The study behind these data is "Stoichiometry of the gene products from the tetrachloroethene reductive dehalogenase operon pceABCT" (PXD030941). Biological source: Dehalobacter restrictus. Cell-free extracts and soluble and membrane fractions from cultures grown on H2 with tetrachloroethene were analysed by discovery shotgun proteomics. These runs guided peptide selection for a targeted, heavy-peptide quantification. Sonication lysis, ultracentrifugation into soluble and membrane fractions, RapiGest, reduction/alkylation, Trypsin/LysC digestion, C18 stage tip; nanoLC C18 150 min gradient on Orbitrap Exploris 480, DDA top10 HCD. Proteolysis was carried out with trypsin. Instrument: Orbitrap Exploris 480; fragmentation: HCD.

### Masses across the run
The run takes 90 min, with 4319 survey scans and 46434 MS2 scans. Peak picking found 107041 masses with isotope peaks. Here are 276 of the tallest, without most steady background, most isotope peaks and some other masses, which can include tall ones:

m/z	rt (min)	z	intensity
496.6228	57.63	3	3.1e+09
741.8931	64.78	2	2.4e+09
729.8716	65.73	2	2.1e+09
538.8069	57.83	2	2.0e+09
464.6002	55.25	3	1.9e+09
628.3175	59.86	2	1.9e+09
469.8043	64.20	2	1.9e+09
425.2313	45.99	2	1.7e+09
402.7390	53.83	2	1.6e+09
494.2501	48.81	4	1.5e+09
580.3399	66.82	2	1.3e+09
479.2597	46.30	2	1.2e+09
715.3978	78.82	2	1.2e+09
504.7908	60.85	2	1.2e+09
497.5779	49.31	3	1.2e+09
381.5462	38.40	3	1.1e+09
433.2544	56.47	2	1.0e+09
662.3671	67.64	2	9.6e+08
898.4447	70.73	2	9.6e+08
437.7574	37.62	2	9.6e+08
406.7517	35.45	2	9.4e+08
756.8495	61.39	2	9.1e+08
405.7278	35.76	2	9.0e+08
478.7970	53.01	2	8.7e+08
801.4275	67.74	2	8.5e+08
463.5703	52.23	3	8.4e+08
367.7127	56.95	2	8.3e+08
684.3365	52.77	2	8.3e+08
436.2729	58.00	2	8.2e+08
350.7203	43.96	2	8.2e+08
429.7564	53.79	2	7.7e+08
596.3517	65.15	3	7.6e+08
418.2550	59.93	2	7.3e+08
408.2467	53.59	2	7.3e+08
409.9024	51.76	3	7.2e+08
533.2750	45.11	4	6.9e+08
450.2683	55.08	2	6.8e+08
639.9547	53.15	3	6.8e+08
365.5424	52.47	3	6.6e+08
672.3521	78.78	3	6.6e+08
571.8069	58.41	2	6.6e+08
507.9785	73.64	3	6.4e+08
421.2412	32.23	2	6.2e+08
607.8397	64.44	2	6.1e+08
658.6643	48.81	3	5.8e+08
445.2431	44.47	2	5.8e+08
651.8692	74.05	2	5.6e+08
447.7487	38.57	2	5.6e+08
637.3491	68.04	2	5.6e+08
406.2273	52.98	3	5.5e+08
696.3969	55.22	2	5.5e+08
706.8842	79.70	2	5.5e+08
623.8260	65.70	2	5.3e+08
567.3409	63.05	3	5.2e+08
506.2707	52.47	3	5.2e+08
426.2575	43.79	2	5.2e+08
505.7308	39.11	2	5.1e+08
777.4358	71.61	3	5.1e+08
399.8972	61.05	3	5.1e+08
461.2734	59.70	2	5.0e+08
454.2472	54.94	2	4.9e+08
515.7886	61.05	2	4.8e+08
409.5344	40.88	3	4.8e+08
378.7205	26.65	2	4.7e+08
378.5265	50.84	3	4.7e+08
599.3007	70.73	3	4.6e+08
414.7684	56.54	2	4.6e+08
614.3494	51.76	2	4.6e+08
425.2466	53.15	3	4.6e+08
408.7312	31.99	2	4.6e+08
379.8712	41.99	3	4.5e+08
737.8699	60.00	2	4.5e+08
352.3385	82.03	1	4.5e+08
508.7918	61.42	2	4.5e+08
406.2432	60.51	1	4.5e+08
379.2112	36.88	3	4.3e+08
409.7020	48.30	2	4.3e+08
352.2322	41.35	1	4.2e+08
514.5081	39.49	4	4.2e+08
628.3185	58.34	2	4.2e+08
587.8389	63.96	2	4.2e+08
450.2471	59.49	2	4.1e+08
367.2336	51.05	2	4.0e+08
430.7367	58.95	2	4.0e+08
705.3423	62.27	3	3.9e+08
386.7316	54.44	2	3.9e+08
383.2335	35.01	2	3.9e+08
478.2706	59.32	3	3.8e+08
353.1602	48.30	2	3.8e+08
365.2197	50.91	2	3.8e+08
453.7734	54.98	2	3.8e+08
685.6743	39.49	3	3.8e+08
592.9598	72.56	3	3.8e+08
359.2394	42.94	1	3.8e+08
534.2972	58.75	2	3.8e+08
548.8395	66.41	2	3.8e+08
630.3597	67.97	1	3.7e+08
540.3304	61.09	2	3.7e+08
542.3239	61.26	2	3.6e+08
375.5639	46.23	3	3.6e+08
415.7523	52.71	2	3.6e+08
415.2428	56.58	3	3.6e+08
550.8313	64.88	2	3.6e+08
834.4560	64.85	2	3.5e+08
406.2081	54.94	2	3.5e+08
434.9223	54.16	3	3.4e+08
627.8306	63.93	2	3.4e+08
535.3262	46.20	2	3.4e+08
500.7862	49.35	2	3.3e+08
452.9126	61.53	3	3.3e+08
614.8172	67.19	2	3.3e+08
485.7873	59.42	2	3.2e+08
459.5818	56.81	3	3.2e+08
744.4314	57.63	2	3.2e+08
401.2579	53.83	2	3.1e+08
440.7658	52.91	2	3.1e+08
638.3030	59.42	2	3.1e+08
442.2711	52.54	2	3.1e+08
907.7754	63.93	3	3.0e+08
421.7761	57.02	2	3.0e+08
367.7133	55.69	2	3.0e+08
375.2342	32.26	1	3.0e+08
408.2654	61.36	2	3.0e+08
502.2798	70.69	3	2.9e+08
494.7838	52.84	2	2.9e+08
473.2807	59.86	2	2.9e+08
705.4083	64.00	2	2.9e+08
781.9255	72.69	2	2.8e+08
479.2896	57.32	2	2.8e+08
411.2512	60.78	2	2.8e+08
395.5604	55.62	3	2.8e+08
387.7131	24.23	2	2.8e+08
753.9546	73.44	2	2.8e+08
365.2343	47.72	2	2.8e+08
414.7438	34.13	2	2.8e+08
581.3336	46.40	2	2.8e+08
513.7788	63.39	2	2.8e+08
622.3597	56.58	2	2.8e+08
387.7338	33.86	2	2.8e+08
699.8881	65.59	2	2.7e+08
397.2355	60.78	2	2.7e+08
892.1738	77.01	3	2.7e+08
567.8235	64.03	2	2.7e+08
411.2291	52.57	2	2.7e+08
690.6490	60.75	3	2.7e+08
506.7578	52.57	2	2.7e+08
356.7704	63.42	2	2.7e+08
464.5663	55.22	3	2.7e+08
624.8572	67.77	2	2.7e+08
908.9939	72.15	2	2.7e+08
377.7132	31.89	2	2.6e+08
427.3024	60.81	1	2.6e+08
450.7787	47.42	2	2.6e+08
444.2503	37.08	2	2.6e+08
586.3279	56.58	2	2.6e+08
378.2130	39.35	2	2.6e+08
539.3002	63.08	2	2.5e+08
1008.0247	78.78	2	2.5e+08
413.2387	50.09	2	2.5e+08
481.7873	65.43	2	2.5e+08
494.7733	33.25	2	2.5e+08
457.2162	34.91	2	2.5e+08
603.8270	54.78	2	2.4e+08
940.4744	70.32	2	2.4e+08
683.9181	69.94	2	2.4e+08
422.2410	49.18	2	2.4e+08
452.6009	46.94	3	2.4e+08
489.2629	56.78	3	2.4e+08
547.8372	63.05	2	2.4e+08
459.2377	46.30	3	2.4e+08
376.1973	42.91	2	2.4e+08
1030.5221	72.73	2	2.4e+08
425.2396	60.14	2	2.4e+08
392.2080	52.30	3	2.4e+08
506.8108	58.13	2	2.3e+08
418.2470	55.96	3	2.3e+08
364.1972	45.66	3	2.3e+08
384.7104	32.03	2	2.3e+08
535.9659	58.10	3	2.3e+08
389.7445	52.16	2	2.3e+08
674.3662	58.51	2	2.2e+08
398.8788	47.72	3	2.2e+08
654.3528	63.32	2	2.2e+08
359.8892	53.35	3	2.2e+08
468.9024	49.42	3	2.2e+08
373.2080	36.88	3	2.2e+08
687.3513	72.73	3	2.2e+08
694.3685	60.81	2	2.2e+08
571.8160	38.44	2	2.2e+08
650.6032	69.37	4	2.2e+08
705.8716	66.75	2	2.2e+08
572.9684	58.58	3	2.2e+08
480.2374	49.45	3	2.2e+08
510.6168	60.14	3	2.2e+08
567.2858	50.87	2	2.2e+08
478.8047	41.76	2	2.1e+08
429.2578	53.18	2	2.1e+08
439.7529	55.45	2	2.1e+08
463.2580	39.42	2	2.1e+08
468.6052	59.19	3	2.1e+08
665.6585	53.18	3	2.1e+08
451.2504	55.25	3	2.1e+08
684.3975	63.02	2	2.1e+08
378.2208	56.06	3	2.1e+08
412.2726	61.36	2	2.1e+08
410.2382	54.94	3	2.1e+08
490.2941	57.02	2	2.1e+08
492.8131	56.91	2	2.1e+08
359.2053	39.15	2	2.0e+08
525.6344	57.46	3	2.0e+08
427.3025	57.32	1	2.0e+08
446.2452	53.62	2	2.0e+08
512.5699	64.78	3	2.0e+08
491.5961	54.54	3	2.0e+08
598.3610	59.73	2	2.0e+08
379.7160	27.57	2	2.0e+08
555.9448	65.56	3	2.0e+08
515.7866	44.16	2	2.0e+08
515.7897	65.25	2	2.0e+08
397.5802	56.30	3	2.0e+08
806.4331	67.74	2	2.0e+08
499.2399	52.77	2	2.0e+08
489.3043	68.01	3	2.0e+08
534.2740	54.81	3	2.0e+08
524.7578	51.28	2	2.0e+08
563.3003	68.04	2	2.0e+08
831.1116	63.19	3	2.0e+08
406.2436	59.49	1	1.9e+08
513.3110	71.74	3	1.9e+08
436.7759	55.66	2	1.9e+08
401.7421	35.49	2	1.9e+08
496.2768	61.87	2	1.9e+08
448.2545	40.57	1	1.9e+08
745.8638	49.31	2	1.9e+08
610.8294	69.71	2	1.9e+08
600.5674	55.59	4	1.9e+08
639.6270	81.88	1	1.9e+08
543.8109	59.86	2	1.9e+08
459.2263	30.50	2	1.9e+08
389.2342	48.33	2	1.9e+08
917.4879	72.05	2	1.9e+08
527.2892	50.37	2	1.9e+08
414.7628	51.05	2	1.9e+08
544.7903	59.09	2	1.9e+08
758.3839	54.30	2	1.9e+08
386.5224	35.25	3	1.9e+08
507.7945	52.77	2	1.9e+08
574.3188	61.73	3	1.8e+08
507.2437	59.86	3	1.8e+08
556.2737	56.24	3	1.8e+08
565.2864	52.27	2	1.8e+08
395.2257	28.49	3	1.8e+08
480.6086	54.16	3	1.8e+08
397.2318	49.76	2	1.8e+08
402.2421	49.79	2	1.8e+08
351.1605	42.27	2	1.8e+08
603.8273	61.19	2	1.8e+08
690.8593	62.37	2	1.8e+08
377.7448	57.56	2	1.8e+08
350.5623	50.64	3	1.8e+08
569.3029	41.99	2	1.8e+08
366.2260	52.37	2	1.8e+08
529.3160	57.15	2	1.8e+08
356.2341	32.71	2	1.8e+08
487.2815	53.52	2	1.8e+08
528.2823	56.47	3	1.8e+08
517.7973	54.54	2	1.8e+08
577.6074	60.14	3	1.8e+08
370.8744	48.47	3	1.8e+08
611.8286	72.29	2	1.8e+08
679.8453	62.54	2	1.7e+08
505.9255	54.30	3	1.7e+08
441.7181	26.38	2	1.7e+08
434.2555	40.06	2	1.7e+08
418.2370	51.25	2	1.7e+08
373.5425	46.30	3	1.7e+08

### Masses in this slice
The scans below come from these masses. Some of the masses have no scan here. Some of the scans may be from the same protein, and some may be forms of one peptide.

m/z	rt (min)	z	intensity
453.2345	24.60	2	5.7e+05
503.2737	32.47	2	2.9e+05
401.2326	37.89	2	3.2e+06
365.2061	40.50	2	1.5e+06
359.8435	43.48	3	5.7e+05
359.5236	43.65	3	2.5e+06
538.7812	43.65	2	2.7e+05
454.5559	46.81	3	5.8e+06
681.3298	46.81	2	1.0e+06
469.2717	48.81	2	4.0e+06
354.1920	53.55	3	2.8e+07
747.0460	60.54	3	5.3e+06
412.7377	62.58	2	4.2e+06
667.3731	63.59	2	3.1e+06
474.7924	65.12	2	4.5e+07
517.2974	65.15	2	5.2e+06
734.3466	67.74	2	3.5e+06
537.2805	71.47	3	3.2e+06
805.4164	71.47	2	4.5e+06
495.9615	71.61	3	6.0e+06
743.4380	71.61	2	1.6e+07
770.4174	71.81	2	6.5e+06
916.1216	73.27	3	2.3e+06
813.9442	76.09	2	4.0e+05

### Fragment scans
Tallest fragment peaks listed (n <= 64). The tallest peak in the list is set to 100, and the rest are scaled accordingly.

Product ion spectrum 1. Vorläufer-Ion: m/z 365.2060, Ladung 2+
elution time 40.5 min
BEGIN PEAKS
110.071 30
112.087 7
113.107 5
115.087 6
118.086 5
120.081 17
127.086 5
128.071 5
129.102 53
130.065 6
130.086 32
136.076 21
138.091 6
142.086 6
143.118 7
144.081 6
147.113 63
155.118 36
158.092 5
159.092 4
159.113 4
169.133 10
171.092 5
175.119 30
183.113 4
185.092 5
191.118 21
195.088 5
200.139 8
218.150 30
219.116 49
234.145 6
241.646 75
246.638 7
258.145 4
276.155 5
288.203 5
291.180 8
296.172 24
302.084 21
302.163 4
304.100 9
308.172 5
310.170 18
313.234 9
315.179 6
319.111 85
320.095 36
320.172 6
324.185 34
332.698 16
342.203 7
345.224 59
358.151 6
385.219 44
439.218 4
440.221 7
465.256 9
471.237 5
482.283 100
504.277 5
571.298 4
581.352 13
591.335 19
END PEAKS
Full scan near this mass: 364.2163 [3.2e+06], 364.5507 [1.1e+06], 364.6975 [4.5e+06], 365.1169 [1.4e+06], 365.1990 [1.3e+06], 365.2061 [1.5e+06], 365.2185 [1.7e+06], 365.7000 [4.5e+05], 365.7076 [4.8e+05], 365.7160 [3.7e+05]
Leading candidate: unknown

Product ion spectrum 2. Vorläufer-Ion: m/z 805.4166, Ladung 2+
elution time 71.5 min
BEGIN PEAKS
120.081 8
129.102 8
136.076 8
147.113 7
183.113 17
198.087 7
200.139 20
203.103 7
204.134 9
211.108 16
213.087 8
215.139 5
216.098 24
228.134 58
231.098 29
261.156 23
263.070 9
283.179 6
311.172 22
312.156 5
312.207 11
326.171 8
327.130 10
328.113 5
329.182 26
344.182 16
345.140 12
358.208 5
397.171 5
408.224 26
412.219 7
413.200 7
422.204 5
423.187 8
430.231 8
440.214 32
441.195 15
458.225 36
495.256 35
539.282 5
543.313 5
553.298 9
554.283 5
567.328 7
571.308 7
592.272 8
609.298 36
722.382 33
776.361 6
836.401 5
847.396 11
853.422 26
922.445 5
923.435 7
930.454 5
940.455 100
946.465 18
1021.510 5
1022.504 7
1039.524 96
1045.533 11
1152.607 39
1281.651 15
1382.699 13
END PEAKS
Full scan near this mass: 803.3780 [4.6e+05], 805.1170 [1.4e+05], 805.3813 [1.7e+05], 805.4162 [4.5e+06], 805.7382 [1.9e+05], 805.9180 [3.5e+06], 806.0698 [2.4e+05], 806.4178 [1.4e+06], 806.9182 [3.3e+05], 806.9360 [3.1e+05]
Leading candidate: LNTEIVSMLNSFGGK
How sure: secure, 99%
Could also be: -
From: Acetylglutamate kinase (argB, A0A857DFU9)
Identified fragments: 120.081 is imm(F); 129.102 is y1-H2O; 147.113 is y1; 198.087 is NT-H2O internal; 200.139 is a2; 203.103 is TE-CO internal; 204.134 is y2; 211.108 is b2-NH3; 213.087 is TE-H2O internal; 216.098 is NT internal; 228.134 is b2; 231.098 is TE internal; 261.156 is y3; 311.172 is b3-H2O; 312.156 is b3-NH3; 326.171 is TEI-H2O internal; 327.130 is NTE-H2O internal; 329.182 is b3; 344.182 is TEI internal; 345.140 is NTE internal; 408.224 is y4; 430.231 is a4; 440.214 is b4-H2O; 441.195 is b4-NH3; 458.225 is b4; 495.256 is y5; 543.313 is a5; 553.298 is b5-H2O; 554.283 is b5-NH3; 571.308 is b5; 592.272 is y6-NH3; 609.298 is y6; 722.382 is y7; 836.401 is y8-NH3; 853.422 is y8; 922.445 is y9-H2O; 923.435 is y9-NH3; 940.455 is y9; 1021.510 is y10-H2O; 1022.504 is y10-NH3; 1039.524 is y10; 1152.607 is y11; 1281.651 is y12; 1382.699 is y13

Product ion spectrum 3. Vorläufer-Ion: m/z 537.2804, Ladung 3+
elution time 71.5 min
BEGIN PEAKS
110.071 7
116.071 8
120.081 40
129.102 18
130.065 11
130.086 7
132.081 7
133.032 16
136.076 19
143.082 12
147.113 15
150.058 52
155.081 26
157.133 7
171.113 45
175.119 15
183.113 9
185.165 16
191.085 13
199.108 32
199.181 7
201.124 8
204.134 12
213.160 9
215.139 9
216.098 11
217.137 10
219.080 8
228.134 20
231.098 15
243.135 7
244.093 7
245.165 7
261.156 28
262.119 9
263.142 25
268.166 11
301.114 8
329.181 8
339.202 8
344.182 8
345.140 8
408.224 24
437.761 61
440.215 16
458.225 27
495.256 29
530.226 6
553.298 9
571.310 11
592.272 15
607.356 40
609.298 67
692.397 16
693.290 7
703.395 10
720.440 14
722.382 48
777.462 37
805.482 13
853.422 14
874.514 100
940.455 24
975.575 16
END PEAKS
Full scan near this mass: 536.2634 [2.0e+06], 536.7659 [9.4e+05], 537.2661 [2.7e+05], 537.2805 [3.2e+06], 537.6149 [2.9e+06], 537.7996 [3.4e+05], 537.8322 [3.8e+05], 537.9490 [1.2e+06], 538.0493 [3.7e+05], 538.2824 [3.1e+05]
Same neutral mass as scan 2, in a different charge state and at about the same time. Shared peaks include that scan's y2, y3, y4, y5, y6, y7, y8 and y9.
Leading candidate: LNTEIVSMLNSFGGK
How sure: secure, 99%
Could also be: -
From: Acetylglutamate kinase (argB, A0A857DFU9)
Identified fragments: 120.081 is imm(F); 129.102 is y1-H2O; 130.086 is y1-NH3; 147.113 is y1; 204.134 is y2; 228.134 is b2; 261.156 is y3; 262.119 is FGG internal; 329.181 is b3; 344.182 is TEI internal; 345.140 is NTE internal; 408.224 is y4; 440.215 is b4-H2O; 458.225 is b4; 495.256 is y5; 553.298 is b5-H2O; 571.310 is b5; 592.272 is y6-NH3; 609.298 is y6; 722.382 is y7; 853.422 is y8; 940.455 is y9

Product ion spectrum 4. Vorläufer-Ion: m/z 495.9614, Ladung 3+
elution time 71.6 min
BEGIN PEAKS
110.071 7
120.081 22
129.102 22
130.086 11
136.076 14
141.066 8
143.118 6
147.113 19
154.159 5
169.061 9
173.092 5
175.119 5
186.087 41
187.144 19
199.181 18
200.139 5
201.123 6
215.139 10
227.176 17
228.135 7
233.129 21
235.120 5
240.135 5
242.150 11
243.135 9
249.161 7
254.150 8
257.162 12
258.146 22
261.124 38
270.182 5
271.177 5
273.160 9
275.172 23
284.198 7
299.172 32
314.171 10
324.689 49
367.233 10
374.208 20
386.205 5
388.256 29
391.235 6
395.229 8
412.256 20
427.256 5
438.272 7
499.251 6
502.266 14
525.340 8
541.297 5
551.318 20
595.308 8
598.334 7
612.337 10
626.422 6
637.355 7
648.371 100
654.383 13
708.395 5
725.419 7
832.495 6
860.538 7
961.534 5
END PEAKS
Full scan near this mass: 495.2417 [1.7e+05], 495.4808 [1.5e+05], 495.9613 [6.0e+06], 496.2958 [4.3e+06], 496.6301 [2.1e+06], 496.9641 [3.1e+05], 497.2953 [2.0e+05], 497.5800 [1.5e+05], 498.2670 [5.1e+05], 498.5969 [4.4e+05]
Leading candidate: ANILIEALPYIQK
How sure: secure, 99%
Could also be: -
From: Acetylglutamate kinase (argB, A0A857DFU9)
Identified fragments: 129.102 is y1-H2O; 130.086 is y1-NH3; 136.076 is imm(Y); 147.113 is y1; 169.061 is b2-NH3; 186.087 is b2; 199.181 is IL-CO internal; 200.139 is NI-CO internal; 215.139 is IE-CO internal; 227.176 is IL internal; 228.135 is NI internal; 233.129 is PY-CO internal; 242.150 is IQ internal; 243.135 is IE internal; 257.162 is y2-H2O; 258.146 is y2-NH3; 261.124 is PY internal; 271.177 is a3; 275.172 is y2; 299.172 is b3; 314.171 is IEA internal; 324.689 is y5^2+; 374.208 is LPY internal; 388.256 is y3; 395.229 is b4-NH3; 412.256 is b4; 427.256 is LIEA internal; 502.266 is PYIQ internal; 525.340 is b5; 551.318 is y4; 637.355 is b6-NH3; 648.371 is y5; 654.383 is b6; 708.395 is b7-NH3; 725.419 is b7; 832.495 is y7; 961.534 is y8

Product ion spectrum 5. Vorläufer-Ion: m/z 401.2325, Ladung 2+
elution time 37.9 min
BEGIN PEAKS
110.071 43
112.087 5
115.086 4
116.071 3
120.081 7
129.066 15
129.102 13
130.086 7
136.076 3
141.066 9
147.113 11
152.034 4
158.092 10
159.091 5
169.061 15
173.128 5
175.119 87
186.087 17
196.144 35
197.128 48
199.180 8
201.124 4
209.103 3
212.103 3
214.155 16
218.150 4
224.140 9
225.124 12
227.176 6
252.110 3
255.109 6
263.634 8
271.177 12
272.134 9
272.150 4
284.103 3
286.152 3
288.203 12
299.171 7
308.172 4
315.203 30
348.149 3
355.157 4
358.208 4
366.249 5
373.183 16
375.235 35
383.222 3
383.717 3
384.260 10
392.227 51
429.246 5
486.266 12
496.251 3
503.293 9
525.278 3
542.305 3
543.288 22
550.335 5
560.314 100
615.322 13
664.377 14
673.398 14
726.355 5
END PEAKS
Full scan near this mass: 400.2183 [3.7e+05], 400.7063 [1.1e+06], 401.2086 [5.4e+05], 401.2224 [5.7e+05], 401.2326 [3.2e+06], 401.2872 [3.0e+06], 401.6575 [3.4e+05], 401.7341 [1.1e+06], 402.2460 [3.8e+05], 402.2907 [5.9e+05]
Leading candidate: QLGQSIR
How sure: secure, 99%
Could also be: -
From: tRNA threonylcarbamoyladenosine biosynthesis protein TsaE (tsaE, A0A857DLI3)
Identified fragments: 112.087 is imm(R-NH3); 158.092 is y1-NH3; 173.128 is SI-CO internal; 175.119 is y1; 186.087 is GQ internal; 201.124 is SI internal; 214.155 is a2; 224.140 is b2-H2O; 225.124 is b2-NH3; 271.177 is a3; 272.150 is y5-NH3^2+; 288.203 is y2; 299.171 is b3; 358.208 is y3-NH3; 375.235 is y3; 392.227 is prec-H2O^2+; 486.266 is y4-NH3; 496.251 is b5-H2O; 503.293 is y4; 542.305 is y5-H2O; 543.288 is y5-NH3; 560.314 is y5; 673.398 is y6

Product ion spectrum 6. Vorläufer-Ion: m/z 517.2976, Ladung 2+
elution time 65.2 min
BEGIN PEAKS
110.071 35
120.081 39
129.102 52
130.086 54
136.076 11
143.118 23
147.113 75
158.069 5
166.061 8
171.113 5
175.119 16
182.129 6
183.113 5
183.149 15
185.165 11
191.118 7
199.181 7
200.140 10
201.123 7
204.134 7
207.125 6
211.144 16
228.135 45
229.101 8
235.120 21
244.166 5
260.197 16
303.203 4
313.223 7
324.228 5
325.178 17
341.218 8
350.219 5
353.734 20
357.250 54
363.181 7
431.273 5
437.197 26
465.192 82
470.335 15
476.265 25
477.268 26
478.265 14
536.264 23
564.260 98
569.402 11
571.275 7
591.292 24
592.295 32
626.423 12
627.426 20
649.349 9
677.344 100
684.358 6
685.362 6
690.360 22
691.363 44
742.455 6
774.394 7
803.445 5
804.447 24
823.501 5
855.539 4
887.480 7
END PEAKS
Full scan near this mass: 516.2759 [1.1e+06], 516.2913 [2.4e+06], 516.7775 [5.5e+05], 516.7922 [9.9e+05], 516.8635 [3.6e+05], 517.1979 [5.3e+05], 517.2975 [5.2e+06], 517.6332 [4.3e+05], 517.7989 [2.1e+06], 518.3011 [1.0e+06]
Leading candidate: no reliable match
Some peaks fit a peptide that may have been co-isolated: GGLLVDLGMR, charge 2, m/z 515.79; its peaks: 175.119 is y1; 228.135 is b3; 341.218 is b4; 363.181 is y3; 476.265 is y4; 591.292 is y5; 690.360 is y6; 803.445 is y7

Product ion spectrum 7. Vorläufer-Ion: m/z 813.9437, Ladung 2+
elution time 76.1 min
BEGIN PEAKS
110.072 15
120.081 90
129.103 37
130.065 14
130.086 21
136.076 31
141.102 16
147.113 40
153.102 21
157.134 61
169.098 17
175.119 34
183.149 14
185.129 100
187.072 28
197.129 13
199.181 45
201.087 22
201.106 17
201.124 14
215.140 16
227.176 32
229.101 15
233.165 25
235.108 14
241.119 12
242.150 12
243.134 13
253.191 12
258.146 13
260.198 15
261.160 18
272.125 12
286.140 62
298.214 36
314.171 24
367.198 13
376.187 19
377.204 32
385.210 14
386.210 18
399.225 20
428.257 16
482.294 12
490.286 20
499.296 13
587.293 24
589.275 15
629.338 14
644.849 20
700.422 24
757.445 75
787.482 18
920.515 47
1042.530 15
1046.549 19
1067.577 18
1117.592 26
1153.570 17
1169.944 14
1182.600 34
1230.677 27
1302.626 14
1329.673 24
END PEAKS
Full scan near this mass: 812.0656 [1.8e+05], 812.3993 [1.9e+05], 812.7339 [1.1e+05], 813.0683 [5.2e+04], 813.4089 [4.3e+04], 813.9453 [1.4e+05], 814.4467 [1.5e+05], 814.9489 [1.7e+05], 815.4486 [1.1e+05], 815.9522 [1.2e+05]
Leading candidate: ALLFDFYGPLLTEK
How sure: secure, 99%
Could also be: -
From: UPF0122 protein GQ588_05605 (GQ588_05605, A0A857DHP3)
Identified fragments: 120.081 is imm(F); 129.103 is y1-H2O; 130.086 is y1-NH3; 136.076 is imm(Y); 147.113 is y1; 157.134 is a2; 185.129 is b2; 197.129 is LT-H2O internal; 199.181 is LL-CO internal; 215.140 is LT internal; 227.176 is LL internal; 233.165 is LF-CO internal; 258.146 is y2-H2O; 261.160 is LF internal; 298.214 is b3; 376.187 is LFD internal; 377.204 is y3; 490.286 is y4; 700.422 is y6; 757.445 is y7; 920.515 is y8; 1067.577 is y9; 1182.600 is y10; 1329.673 is y11

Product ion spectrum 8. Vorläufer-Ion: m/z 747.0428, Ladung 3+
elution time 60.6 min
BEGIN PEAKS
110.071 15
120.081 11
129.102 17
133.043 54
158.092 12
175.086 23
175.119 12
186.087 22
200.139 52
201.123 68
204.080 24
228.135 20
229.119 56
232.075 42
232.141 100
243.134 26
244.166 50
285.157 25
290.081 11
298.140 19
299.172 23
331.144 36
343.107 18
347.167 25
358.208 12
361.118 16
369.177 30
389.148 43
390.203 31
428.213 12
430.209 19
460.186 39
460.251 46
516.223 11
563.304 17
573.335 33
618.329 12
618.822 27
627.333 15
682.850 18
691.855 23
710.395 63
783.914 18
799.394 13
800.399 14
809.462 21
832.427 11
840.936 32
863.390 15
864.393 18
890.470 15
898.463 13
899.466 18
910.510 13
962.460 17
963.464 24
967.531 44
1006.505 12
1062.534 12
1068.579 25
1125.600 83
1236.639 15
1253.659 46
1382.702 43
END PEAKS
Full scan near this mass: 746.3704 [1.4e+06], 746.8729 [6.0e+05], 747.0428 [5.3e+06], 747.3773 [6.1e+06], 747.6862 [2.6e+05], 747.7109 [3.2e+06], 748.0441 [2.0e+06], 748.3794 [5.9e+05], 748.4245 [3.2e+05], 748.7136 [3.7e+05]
Leading candidate: VEC(cam)AVNALEQGTGTVHILDGR
How sure: secure, 99%
Could also be: -
From: Acetylglutamate kinase (argB, A0A857DFU9)
Identified fragments: 110.071 is imm(H); 133.043 is imm(C(cam)); 158.092 is y1-NH3; 175.119 is y1; 186.087 is NA internal; 201.123 is a2; 204.080 is C(cam)A-CO internal; 229.119 is b2; 232.075 is C(cam)A internal; 232.141 is y2; 243.134 is LE internal; 285.157 is AVN internal; 290.081 is EC(cam) internal; 299.172 is NAL internal; 331.144 is C(cam)AV internal; 343.107 is EC(cam)A-H2O internal; 347.167 is y3; 361.118 is EC(cam)A internal; 389.148 is b3; 428.213 is NALE internal; 460.186 is b4; 460.251 is y4; 563.304 is y11^2+; 573.335 is y5; 618.329 is y12-H2O^2+; 618.822 is y12-NH3^2+; 627.333 is y12^2+; 682.850 is y13-H2O^2+; 691.855 is y13^2+; 710.395 is y6; 783.914 is y15^2+; 809.462 is y7; 832.427 is y16-NH3^2+; 840.936 is y16^2+; 890.470 is y17^2+; 910.510 is y8; 967.531 is y9; 1068.579 is y10; 1125.600 is y11; 1236.639 is y12-NH3; 1253.659 is y12; 1382.702 is y13

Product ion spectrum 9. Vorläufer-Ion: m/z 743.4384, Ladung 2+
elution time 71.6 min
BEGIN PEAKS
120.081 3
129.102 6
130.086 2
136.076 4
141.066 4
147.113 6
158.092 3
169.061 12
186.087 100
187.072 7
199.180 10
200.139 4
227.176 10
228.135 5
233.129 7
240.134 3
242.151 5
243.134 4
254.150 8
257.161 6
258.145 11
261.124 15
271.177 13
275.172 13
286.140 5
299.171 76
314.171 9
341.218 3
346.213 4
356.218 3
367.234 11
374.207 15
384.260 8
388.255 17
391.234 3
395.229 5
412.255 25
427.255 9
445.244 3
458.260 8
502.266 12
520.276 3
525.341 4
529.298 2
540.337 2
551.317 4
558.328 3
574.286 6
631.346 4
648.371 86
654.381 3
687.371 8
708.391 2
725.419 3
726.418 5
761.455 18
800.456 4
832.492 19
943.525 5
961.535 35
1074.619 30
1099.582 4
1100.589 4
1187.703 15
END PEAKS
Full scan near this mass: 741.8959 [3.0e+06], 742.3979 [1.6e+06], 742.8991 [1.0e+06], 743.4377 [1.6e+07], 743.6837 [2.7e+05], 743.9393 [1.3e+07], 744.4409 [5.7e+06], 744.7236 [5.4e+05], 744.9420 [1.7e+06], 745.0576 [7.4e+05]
Same neutral mass as scan 4, in a different charge state and at about the same time. Recurring here: that scan's b7, y1, y2, y3, y4, y5, y7 and y8.
Leading candidate: ANILIEALPYIQK
How sure: secure, 99%
Could also be: -
From: Acetylglutamate kinase (argB, A0A857DFU9)
Identified fragments: 129.102 is y1-H2O; 130.086 is y1-NH3; 136.076 is imm(Y); 147.113 is y1; 158.092 is a2; 169.061 is b2-NH3; 186.087 is b2; 199.180 is IL-CO internal; 200.139 is NI-CO internal; 227.176 is IL internal; 228.135 is NI internal; 233.129 is PY-CO internal; 242.151 is IQ internal; 243.134 is IE internal; 257.161 is y2-H2O; 258.145 is y2-NH3; 261.124 is PY internal; 271.177 is a3; 275.172 is y2; 299.171 is b3; 314.171 is IEA internal; 341.218 is NIL internal; 356.218 is LIE internal; 374.207 is LPY internal; 384.260 is a4; 388.255 is y3; 395.229 is b4-NH3; 412.255 is b4; 427.255 is LIEA internal; 445.244 is ALPY internal; 502.266 is PYIQ internal; 525.341 is b5; 529.298 is y9-NH3^2+; 551.317 is y4; 631.346 is y5-NH3; 648.371 is y5; 654.381 is b6; 708.391 is b7-NH3; 725.419 is b7; 761.455 is y6; 832.492 is y7; 943.525 is y8-H2O; 961.535 is y8; 1074.619 is y9; 1187.703 is y10

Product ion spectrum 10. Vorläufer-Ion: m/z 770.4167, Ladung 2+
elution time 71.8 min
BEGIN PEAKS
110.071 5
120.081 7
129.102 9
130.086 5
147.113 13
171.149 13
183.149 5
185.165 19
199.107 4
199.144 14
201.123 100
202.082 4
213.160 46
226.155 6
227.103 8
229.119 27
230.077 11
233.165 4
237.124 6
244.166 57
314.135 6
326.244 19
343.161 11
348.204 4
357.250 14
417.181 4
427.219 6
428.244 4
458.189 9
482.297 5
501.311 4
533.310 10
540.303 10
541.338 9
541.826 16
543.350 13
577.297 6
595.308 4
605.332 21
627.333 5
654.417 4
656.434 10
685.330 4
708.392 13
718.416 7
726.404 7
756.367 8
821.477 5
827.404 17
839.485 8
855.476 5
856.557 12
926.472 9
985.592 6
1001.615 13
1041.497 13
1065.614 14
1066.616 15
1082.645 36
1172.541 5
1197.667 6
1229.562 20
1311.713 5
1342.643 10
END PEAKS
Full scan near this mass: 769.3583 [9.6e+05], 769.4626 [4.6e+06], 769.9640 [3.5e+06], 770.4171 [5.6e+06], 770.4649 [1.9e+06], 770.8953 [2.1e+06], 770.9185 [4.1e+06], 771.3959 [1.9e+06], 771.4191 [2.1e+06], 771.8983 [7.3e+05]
Leading candidate: DINDPESLISVIPK
How sure: secure, 99%
Could also be: -
From: Acetylglutamate kinase (argB, A0A857DFU9)
Identified fragments: 129.102 is y1-H2O; 130.086 is y1-NH3; 147.113 is y1; 185.165 is VI-CO internal; 199.107 is PE-CO internal; 201.123 is a2; 202.082 is ND-CO internal; 213.160 is VI internal; 226.155 is y2-H2O; 227.103 is PE internal; 229.119 is b2; 230.077 is ND internal; 244.166 is y2; 314.135 is PES internal; 343.161 is b3; 357.250 is y3; 427.219 is PESL internal; 458.189 is b4; 533.310 is y10-NH3^2+; 540.303 is PESLI internal; 541.826 is y10^2+; 543.350 is y5; 627.333 is PESLIS internal; 656.434 is y6; 856.557 is y8; 985.592 is y9; 1065.614 is y10-NH3; 1066.616 is y10-NH3 M+1; 1082.645 is y10; 1197.667 is y11; 1311.713 is y12

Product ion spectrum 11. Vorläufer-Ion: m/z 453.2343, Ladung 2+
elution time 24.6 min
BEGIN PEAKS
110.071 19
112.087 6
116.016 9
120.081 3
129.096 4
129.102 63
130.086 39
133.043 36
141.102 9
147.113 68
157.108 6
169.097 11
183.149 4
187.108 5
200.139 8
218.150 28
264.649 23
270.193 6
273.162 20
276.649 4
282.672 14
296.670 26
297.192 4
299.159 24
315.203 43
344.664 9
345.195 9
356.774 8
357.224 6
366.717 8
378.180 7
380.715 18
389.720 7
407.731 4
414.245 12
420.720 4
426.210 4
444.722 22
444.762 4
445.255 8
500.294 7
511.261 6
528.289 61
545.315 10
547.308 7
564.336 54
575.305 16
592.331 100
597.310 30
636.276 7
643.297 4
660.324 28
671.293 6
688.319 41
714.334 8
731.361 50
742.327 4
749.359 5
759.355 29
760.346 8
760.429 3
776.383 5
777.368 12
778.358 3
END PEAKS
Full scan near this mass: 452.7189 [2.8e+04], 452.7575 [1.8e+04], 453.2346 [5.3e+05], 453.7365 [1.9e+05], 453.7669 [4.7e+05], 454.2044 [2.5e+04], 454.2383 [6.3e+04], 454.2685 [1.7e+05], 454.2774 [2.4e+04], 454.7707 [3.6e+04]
Leading candidate: RISGNC(cam)AK
How sure: secure, 99%
Could also be: -
Identified fragments: 112.087 is imm(R-NH3); 129.102 is y1-H2O; 130.086 is y1-NH3; 133.043 is imm(C(cam)); 147.113 is y1; 200.139 is y2-H2O; 218.150 is y2; 264.649 is b5^2+; 270.193 is b2; 344.664 is b6^2+; 357.224 is b3; 378.180 is y3; 414.245 is b4; 444.722 is prec-NH3^2+; 500.294 is a5; 511.261 is b5-NH3; 528.289 is b5; 636.276 is y6; 660.324 is a6; 671.293 is b6-NH3; 688.319 is b6; 731.361 is a7; 742.327 is b7-NH3; 749.359 is y7; 759.355 is b7

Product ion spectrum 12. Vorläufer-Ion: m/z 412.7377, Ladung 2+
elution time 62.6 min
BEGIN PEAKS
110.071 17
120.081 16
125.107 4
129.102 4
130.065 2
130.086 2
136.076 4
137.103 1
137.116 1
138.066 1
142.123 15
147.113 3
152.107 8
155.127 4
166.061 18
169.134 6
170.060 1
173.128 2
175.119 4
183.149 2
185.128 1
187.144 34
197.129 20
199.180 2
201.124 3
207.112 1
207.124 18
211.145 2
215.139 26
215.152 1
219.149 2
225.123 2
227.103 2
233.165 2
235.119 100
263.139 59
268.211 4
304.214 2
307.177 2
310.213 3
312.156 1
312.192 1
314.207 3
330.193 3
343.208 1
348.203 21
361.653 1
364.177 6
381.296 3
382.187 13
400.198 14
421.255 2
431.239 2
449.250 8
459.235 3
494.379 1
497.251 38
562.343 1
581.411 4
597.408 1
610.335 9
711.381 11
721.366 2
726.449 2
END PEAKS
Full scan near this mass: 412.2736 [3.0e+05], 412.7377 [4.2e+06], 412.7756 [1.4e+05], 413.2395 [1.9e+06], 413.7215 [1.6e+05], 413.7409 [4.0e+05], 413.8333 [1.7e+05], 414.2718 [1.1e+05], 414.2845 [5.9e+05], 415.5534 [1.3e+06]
Leading candidate: unassigned

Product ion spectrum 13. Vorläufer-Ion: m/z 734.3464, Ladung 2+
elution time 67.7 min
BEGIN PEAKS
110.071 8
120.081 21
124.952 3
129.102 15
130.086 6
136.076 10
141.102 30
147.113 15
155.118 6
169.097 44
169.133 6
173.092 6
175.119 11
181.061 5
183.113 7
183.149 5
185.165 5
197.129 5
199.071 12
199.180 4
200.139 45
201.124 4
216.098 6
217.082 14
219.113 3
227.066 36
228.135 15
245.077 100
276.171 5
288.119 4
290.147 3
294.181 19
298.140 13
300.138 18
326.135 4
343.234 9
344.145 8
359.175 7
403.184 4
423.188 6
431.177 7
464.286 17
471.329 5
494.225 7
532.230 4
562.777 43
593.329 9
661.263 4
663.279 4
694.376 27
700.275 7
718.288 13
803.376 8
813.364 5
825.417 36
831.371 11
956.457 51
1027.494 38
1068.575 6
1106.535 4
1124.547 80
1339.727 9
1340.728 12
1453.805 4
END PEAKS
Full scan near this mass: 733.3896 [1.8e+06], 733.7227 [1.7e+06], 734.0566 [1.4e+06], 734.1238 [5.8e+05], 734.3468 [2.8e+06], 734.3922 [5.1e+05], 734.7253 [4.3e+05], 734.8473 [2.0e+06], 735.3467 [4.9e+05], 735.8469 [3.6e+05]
Leading candidate: EDVPAMMTEGIFK
How sure: secure, 99%
Could also be: -
From: Acetylglutamate kinase (argB, A0A857DFU9)
Identified fragments: 120.081 is imm(F); 129.102 is y1-H2O; 130.086 is y1-NH3; 141.102 is PA-CO internal; 147.113 is y1; 169.097 is PA internal; 169.133 is VP-CO internal; 197.129 is VP internal; 217.082 is a2; 227.066 is b2-H2O; 245.077 is b2; 276.171 is y2-H2O; 288.119 is TEG internal; 294.181 is y2; 300.138 is PAM internal; 326.135 is b3-H2O; 344.145 is b3; 423.188 is b4-H2O; 431.177 is PAMM internal; 464.286 is y4; 494.225 is b5-H2O; 562.777 is y10^2+; 593.329 is y5; 661.263 is PAMMTE internal; 694.376 is y6; 825.417 is y7; 956.457 is y8; 1027.494 is y9; 1106.535 is y10-H2O; 1124.547 is y10
Apparently also in the isolation window: NLMATSQIGTLSDFTFKPVK, charge 3, m/z 733.39; its peaks: 228.135 is b2; 343.234 is y3; 359.175 is b3; 471.329 is y4; 1068.575 is y9; 1339.727 is y12

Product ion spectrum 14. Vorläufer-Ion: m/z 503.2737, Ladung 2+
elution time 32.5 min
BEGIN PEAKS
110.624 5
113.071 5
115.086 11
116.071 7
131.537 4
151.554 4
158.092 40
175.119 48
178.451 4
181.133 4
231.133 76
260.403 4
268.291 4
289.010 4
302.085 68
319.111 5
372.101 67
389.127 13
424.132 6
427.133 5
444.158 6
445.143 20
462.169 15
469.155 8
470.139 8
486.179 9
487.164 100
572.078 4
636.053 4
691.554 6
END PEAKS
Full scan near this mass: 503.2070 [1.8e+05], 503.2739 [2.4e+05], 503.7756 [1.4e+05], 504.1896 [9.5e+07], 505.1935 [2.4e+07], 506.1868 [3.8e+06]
Leading candidate: unidentified

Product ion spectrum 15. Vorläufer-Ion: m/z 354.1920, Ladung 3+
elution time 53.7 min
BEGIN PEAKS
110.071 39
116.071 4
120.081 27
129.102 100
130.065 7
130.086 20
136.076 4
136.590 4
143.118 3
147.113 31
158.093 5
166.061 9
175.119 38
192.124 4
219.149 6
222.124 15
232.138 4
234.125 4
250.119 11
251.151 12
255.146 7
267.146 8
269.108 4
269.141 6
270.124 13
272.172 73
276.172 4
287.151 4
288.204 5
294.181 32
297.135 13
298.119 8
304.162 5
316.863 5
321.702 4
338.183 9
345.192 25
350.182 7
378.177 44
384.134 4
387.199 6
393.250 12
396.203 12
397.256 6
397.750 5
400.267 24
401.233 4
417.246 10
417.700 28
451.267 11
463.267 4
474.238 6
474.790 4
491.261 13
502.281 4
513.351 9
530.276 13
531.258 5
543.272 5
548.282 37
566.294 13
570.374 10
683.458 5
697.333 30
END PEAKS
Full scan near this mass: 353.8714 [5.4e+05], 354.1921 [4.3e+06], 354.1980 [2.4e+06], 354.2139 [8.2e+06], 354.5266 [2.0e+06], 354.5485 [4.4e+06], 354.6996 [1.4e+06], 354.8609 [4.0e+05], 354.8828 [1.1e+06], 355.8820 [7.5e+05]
Leading candidate: LIHMDLYR
How sure: secure, 99%
Could also be: -
From: tRNA threonylcarbamoyladenosine biosynthesis protein TsaE (tsaE, A0A857DLI3)
Identified fragments: 110.071 is imm(H); 136.076 is imm(Y); 158.093 is y1-NH3; 175.119 is y1; 338.183 is y2; 384.134 is HMD internal; 417.700 is y6^2+; 451.267 is y3; 474.238 is y7^2+; 548.282 is y4-H2O; 566.294 is y4; 697.333 is y5

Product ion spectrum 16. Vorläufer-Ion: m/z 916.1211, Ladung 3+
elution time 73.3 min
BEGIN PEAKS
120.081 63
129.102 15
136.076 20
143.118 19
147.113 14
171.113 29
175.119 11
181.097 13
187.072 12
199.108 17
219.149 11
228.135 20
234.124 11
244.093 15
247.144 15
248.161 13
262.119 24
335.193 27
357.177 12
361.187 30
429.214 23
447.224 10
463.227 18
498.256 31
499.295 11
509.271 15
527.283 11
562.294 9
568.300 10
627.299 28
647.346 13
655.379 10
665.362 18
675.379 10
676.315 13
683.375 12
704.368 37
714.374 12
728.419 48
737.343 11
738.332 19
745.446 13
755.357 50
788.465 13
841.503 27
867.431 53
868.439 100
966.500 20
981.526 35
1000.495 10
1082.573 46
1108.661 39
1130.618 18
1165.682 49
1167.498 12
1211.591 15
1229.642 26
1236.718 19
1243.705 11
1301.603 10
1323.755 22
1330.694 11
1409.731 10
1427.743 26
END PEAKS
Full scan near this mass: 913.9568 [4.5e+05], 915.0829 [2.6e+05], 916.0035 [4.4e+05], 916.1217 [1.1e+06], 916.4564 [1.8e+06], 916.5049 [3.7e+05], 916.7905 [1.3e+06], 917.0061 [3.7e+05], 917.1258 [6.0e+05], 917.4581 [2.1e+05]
Leading candidate: GLGEGLGVTDTMTSPTFTLIQEYSTK
How sure: secure, 99%
Could also be: -
From: tRNA threonylcarbamoyladenosine biosynthesis protein TsaE (tsaE, A0A857DLI3)
Identified fragments: 120.081 is imm(F); 129.102 is y1-H2O; 136.076 is imm(Y); 143.118 is a2; 147.113 is y1; 171.113 is b2; 181.097 is PT-H2O internal; 187.072 is GE internal; 199.108 is PT internal; 228.135 is b3; 244.093 is GEG internal; 248.161 is y2; 335.193 is y3; 357.177 is b4; 447.224 is PTFT internal; 498.256 is y4; 509.271 is b6-H2O; 527.283 is b6; 627.299 is y5; 655.379 is a8; 665.362 is b8-H2O; 683.375 is b8; 714.374 is y12^2+; 737.343 is y6-H2O; 738.332 is y6-NH3; 755.357 is y6; 868.439 is y7; 981.526 is y8; 1000.495 is b11; 1082.573 is y9; 1229.642 is y10; 1301.603 is b14-H2O; 1330.694 is y11; 1409.731 is y12-H2O; 1427.743 is y12
Apparently also in the isolation window: MGGTYLQAESEIAAINMVYGASSAGVR, charge 3, m/z 916.11; its peaks: 175.119 is y1; 647.346 is y7; 704.368 is y8; 867.431 is y9; 966.500 is y10; 1167.498 is b11; 1211.591 is y12

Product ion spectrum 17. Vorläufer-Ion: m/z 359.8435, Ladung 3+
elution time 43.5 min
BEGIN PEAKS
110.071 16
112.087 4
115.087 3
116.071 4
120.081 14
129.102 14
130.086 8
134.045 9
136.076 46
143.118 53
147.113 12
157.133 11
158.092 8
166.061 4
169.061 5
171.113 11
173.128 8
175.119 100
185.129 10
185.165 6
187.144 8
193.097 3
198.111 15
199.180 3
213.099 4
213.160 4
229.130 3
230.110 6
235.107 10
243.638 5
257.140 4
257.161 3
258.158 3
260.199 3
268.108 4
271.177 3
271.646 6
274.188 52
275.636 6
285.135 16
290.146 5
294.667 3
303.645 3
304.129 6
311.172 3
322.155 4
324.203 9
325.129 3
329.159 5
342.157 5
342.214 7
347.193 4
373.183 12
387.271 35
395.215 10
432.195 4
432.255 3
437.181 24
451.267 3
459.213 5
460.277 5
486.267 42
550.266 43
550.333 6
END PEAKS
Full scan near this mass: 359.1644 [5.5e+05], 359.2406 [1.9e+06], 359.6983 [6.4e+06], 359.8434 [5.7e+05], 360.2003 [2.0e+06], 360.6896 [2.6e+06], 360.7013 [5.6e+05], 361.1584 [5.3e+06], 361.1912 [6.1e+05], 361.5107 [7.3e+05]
Leading candidate: TLC(cam)DHYLR
How sure: uncertain, 55%
Could also be: none of these - uncertain, 45%
From: DEAD/DEAH box helicase (GQ588_07920, A0A857DIL4), if the peptide is right
Identified fragments: 110.071 is imm(H); 112.087 is imm(R-NH3); 136.076 is imm(Y); 158.092 is y1-NH3; 175.119 is y1; 187.144 is a2; 271.177 is y2-NH3; 294.667 is y4^2+; 432.195 is y6^2+; 451.267 is y3

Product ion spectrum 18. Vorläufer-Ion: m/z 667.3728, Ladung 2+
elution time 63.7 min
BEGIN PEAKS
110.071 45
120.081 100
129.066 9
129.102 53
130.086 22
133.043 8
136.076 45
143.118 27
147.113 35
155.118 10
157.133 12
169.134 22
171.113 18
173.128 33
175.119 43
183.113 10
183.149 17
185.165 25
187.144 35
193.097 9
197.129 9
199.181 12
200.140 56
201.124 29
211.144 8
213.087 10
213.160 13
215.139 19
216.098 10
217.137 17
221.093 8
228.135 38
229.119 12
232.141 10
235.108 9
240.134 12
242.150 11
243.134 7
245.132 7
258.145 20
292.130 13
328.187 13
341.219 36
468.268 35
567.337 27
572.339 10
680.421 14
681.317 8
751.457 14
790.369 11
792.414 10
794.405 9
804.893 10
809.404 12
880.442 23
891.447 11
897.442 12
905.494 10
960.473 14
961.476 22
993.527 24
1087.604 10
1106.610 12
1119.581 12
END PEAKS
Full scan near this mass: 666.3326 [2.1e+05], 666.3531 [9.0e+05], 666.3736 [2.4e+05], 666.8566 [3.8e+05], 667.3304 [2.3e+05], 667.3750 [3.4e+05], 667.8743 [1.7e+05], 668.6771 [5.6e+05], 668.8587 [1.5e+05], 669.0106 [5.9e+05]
Leading candidate: NLLLAYEEQIK
How sure: secure, 99%
Could also be: -
From: PadR family transcriptional regulator (GQ588_08200, A0A857DJE2)
Identified fragments: 129.102 is y1-H2O; 130.086 is y1-NH3; 136.076 is imm(Y); 147.113 is y1; 200.140 is a2; 228.135 is b2; 341.219 is b3; 809.404 is y6; 880.442 is y7; 993.527 is y8; 1106.610 is y9

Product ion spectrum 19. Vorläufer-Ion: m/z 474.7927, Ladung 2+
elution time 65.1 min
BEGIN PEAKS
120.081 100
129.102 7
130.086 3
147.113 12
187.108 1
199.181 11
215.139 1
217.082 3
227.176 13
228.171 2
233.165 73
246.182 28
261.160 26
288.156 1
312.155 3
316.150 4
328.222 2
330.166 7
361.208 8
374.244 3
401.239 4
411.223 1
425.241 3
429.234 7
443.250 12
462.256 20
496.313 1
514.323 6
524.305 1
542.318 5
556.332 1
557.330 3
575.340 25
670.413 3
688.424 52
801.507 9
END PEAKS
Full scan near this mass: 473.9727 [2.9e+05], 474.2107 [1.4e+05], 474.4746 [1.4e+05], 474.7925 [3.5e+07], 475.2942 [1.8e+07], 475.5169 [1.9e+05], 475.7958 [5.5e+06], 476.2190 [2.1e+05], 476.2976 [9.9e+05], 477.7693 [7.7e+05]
Leading candidate: FLLLTDVK
How sure: secure, 99%
Could also be: -
From: Acetylglutamate kinase (argB, A0A857DFU9)
Identified fragments: 120.081 is imm(F); 129.102 is y1-H2O; 130.086 is y1-NH3; 147.113 is y1; 199.181 is LL-CO internal; 215.139 is LT internal; 217.082 is TD internal; 227.176 is LL internal; 228.171 is y2-H2O; 233.165 is a2; 246.182 is y2; 261.160 is b2; 312.155 is LTD-H2O internal; 316.150 is TDV internal; 328.222 is LLT internal; 330.166 is LTD internal; 361.208 is y3; 374.244 is b3; 429.234 is LTDV internal; 443.250 is LLTD internal; 462.256 is y4; 557.330 is y5-H2O; 575.340 is y5; 670.413 is y6-H2O; 688.424 is y6; 801.507 is y7

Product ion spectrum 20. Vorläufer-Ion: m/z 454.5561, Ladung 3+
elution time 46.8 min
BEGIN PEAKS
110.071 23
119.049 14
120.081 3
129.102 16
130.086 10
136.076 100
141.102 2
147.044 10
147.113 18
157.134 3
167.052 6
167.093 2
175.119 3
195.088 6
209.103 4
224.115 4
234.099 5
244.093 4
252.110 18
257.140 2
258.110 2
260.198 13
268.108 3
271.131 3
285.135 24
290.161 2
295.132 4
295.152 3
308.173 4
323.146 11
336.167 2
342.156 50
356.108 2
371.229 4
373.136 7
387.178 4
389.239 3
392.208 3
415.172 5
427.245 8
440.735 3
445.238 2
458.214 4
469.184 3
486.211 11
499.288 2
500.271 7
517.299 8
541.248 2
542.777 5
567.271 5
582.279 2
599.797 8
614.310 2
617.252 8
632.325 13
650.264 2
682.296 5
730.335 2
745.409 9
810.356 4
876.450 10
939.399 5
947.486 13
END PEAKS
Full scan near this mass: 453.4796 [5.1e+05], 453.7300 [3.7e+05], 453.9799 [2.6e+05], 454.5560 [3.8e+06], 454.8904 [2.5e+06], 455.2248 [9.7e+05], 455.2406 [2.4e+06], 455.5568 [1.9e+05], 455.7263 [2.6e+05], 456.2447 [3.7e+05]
Leading candidate: YGGHAMIDQELK
How sure: secure, 99%
Could also be: -
From: Acetylglutamate kinase (argB, A0A857DFU9)
Identified fragments: 110.071 is imm(H); 129.102 is y1-H2O; 130.086 is y1-NH3; 136.076 is imm(Y); 147.113 is y1; 167.093 is GH-CO internal; 195.088 is GH internal; 209.103 is HA internal; 244.093 is DQ internal; 252.110 is GGH internal; 258.110 is QE internal; 260.198 is y2; 323.146 is GGHA internal; 371.229 is y3-H2O; 373.136 is DQE internal; 387.178 is a4; 389.239 is y3; 415.172 is b4; 458.214 is a5; 486.211 is b5; 499.288 is y4-H2O; 500.271 is y4-NH3; 517.299 is y4; 542.777 is y9^2+; 599.797 is y11^2+; 614.310 is y5-H2O; 617.252 is b6; 632.325 is y5; 730.335 is b7; 745.409 is y6; 876.450 is y7; 947.486 is y8

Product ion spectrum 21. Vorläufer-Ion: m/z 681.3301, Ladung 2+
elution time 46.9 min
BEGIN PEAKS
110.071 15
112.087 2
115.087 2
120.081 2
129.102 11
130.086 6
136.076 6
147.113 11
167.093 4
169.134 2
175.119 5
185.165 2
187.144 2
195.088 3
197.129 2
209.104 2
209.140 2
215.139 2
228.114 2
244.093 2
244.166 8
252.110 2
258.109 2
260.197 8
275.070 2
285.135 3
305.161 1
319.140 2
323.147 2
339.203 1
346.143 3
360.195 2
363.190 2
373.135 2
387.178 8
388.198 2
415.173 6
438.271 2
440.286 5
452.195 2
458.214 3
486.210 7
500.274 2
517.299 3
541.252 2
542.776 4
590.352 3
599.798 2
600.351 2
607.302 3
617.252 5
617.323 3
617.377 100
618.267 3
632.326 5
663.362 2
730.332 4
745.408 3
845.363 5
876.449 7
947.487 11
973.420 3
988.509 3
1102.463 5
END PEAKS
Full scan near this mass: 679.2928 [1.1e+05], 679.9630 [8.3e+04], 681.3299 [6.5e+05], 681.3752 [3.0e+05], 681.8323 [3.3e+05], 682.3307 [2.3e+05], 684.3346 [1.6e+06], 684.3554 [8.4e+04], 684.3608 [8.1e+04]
The same neutral mass as scan 20, at another charge and at about the same time. The peaks in common include scan 20's y2, y4, y5, y6, y7, y8, y9^2+ and y11^2+.
Leading candidate: YGGHAMIDQELK
How sure: secure, 99%
Could also be: -
From: Acetylglutamate kinase (argB, A0A857DFU9)
Identified fragments: 110.071 is imm(H); 129.102 is y1-H2O; 130.086 is y1-NH3; 136.076 is imm(Y); 147.113 is y1; 252.110 is GGH internal; 260.197 is y2; 323.147 is GGHA internal; 373.135 is DQE internal; 387.178 is a4; 415.173 is b4; 458.214 is a5; 486.210 is b5; 500.274 is y4-NH3; 517.299 is y4; 542.776 is y9^2+; 599.798 is y11^2+; 617.252 is b6; 632.326 is y5; 730.332 is b7; 745.408 is y6; 845.363 is b8; 876.449 is y7; 947.487 is y8; 973.420 is b9; 1102.463 is b10

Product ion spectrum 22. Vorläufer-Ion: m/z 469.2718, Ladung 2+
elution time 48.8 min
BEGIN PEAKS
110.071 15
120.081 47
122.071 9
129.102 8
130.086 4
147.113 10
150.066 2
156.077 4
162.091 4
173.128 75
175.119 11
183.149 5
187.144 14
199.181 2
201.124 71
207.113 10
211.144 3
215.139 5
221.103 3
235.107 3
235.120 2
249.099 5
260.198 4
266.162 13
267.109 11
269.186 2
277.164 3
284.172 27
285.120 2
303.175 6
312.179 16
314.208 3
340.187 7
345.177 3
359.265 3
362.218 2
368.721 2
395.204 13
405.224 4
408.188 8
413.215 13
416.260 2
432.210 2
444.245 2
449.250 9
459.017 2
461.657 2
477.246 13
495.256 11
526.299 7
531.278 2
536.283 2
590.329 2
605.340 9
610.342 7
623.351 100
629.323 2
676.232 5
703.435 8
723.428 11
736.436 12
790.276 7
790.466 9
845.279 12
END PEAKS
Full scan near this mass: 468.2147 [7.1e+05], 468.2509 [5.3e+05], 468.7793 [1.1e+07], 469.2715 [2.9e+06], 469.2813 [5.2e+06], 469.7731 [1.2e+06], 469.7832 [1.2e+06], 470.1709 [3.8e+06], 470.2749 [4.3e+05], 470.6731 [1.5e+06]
Leading candidate: FSGSTVVIK
How sure: probable, 90%
Could also be: -
From: Acetylglutamate kinase (argB, A0A857DFU9)
Identified fragments: 120.081 is imm(F); 129.102 is y1-H2O; 130.086 is y1-NH3; 147.113 is y1; 207.113 is a2; 235.107 is b2; 260.198 is y2; 359.265 is y3; 703.435 is y7; 790.466 is y8

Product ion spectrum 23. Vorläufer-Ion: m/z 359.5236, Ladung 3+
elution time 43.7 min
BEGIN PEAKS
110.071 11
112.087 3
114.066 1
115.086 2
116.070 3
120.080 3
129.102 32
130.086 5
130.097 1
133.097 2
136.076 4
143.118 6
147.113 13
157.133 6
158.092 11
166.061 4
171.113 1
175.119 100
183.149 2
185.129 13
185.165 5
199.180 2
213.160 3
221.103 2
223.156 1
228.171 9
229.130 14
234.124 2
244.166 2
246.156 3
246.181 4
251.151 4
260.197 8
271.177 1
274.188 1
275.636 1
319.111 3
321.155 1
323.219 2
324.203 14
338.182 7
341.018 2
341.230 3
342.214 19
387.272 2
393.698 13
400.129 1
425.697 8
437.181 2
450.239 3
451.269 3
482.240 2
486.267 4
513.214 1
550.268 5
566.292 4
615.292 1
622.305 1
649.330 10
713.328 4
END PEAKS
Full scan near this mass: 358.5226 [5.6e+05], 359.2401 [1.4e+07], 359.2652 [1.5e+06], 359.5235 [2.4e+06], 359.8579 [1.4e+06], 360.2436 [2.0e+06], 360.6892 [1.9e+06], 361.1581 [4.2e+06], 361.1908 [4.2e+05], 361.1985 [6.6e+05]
Against scan 15, this peptide measures about 15.99 Da heavier. The peaks in common include scan 15's y1, y2, y3 and y4. Moved by the same mass, divided by the ion's charge: that scan's y5 to 713.328, y6^2+ to 425.697, y7^2+ to 482.240.
Leading candidate: LIHM(ox)DLYR
How sure: secure, 99%
Could also be: -
From: tRNA threonylcarbamoyladenosine biosynthesis protein TsaE (tsaE, A0A857DLI3)
Identified fragments: 110.071 is imm(H); 112.087 is imm(R-NH3); 136.076 is imm(Y); 158.092 is y1-NH3; 175.119 is y1; 199.180 is a2; 321.155 is y2-NH3; 338.182 is y2; 393.698 is y6-CH4SO^2+; 400.129 is HM(ox)D internal; 425.697 is y6^2+; 450.239 is y7-CH4SO^2+; 451.269 is y3; 482.240 is y7^2+; 513.214 is IHM(ox)D internal; 566.292 is y4; 649.330 is y5-CH4SO; 713.328 is y5

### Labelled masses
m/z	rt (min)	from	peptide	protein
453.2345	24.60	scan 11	RISGNC(cam)AK	-
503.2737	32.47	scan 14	no label	-
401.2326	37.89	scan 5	QLGQSIR	tsaE
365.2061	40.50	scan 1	no label	-
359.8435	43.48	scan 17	TLC(cam)DHYLR (uncertain)	DEAD/DEAH box helicase (A0A857DIL4), if the peptide is right
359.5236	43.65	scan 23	LIHM(ox)DLYR	tsaE
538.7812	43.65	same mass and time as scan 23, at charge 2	LIHM(ox)DLYR	tsaE
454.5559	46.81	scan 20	YGGHAMIDQELK	argB
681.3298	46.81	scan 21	YGGHAMIDQELK	argB
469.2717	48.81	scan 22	FSGSTVVIK	argB
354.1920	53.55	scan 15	LIHMDLYR	tsaE
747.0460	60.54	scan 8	VEC(cam)AVNALEQGTGTVHILDGR	argB
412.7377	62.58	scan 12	no label	-
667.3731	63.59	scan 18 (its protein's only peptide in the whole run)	NLLLAYEEQIK	PadR family transcriptional regulator (A0A857DJE2) (rests on one peptide)
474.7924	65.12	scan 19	FLLLTDVK	argB
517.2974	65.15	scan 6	no label	-
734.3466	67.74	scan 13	EDVPAMMTEGIFK	argB
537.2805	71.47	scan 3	LNTEIVSMLNSFGGK	argB
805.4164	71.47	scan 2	LNTEIVSMLNSFGGK	argB
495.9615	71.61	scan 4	ANILIEALPYIQK	argB
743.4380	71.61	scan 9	ANILIEALPYIQK	argB
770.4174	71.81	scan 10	DINDPESLISVIPK	argB
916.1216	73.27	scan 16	GLGEGLGVTDTMTSPTFTLIQEYSTK	tsaE
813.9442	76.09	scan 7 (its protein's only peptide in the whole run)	ALLFDFYGPLLTEK	UPF0122 protein GQ588_05605 (A0A857DHP3) (rests on one peptide)

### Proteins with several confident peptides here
- Scans 2, 3, 4, 8, 9, 10, 13, 19, 20, 21 and 22: 8 peptides of Acetylglutamate kinase (argB, A0A857DFU9). These scans cover residues 14-47, 110-124, 215-222, 227-253 and 260-280 of its 300 residues.
- Scans 5, 15, 16 and 23: 3 peptides of tRNA threonylcarbamoyladenosine biosynthesis protein TsaE (tsaE, A0A857DLI3). These scans cover residues 19-25, 46-71 and 77-84 of its 141 residues.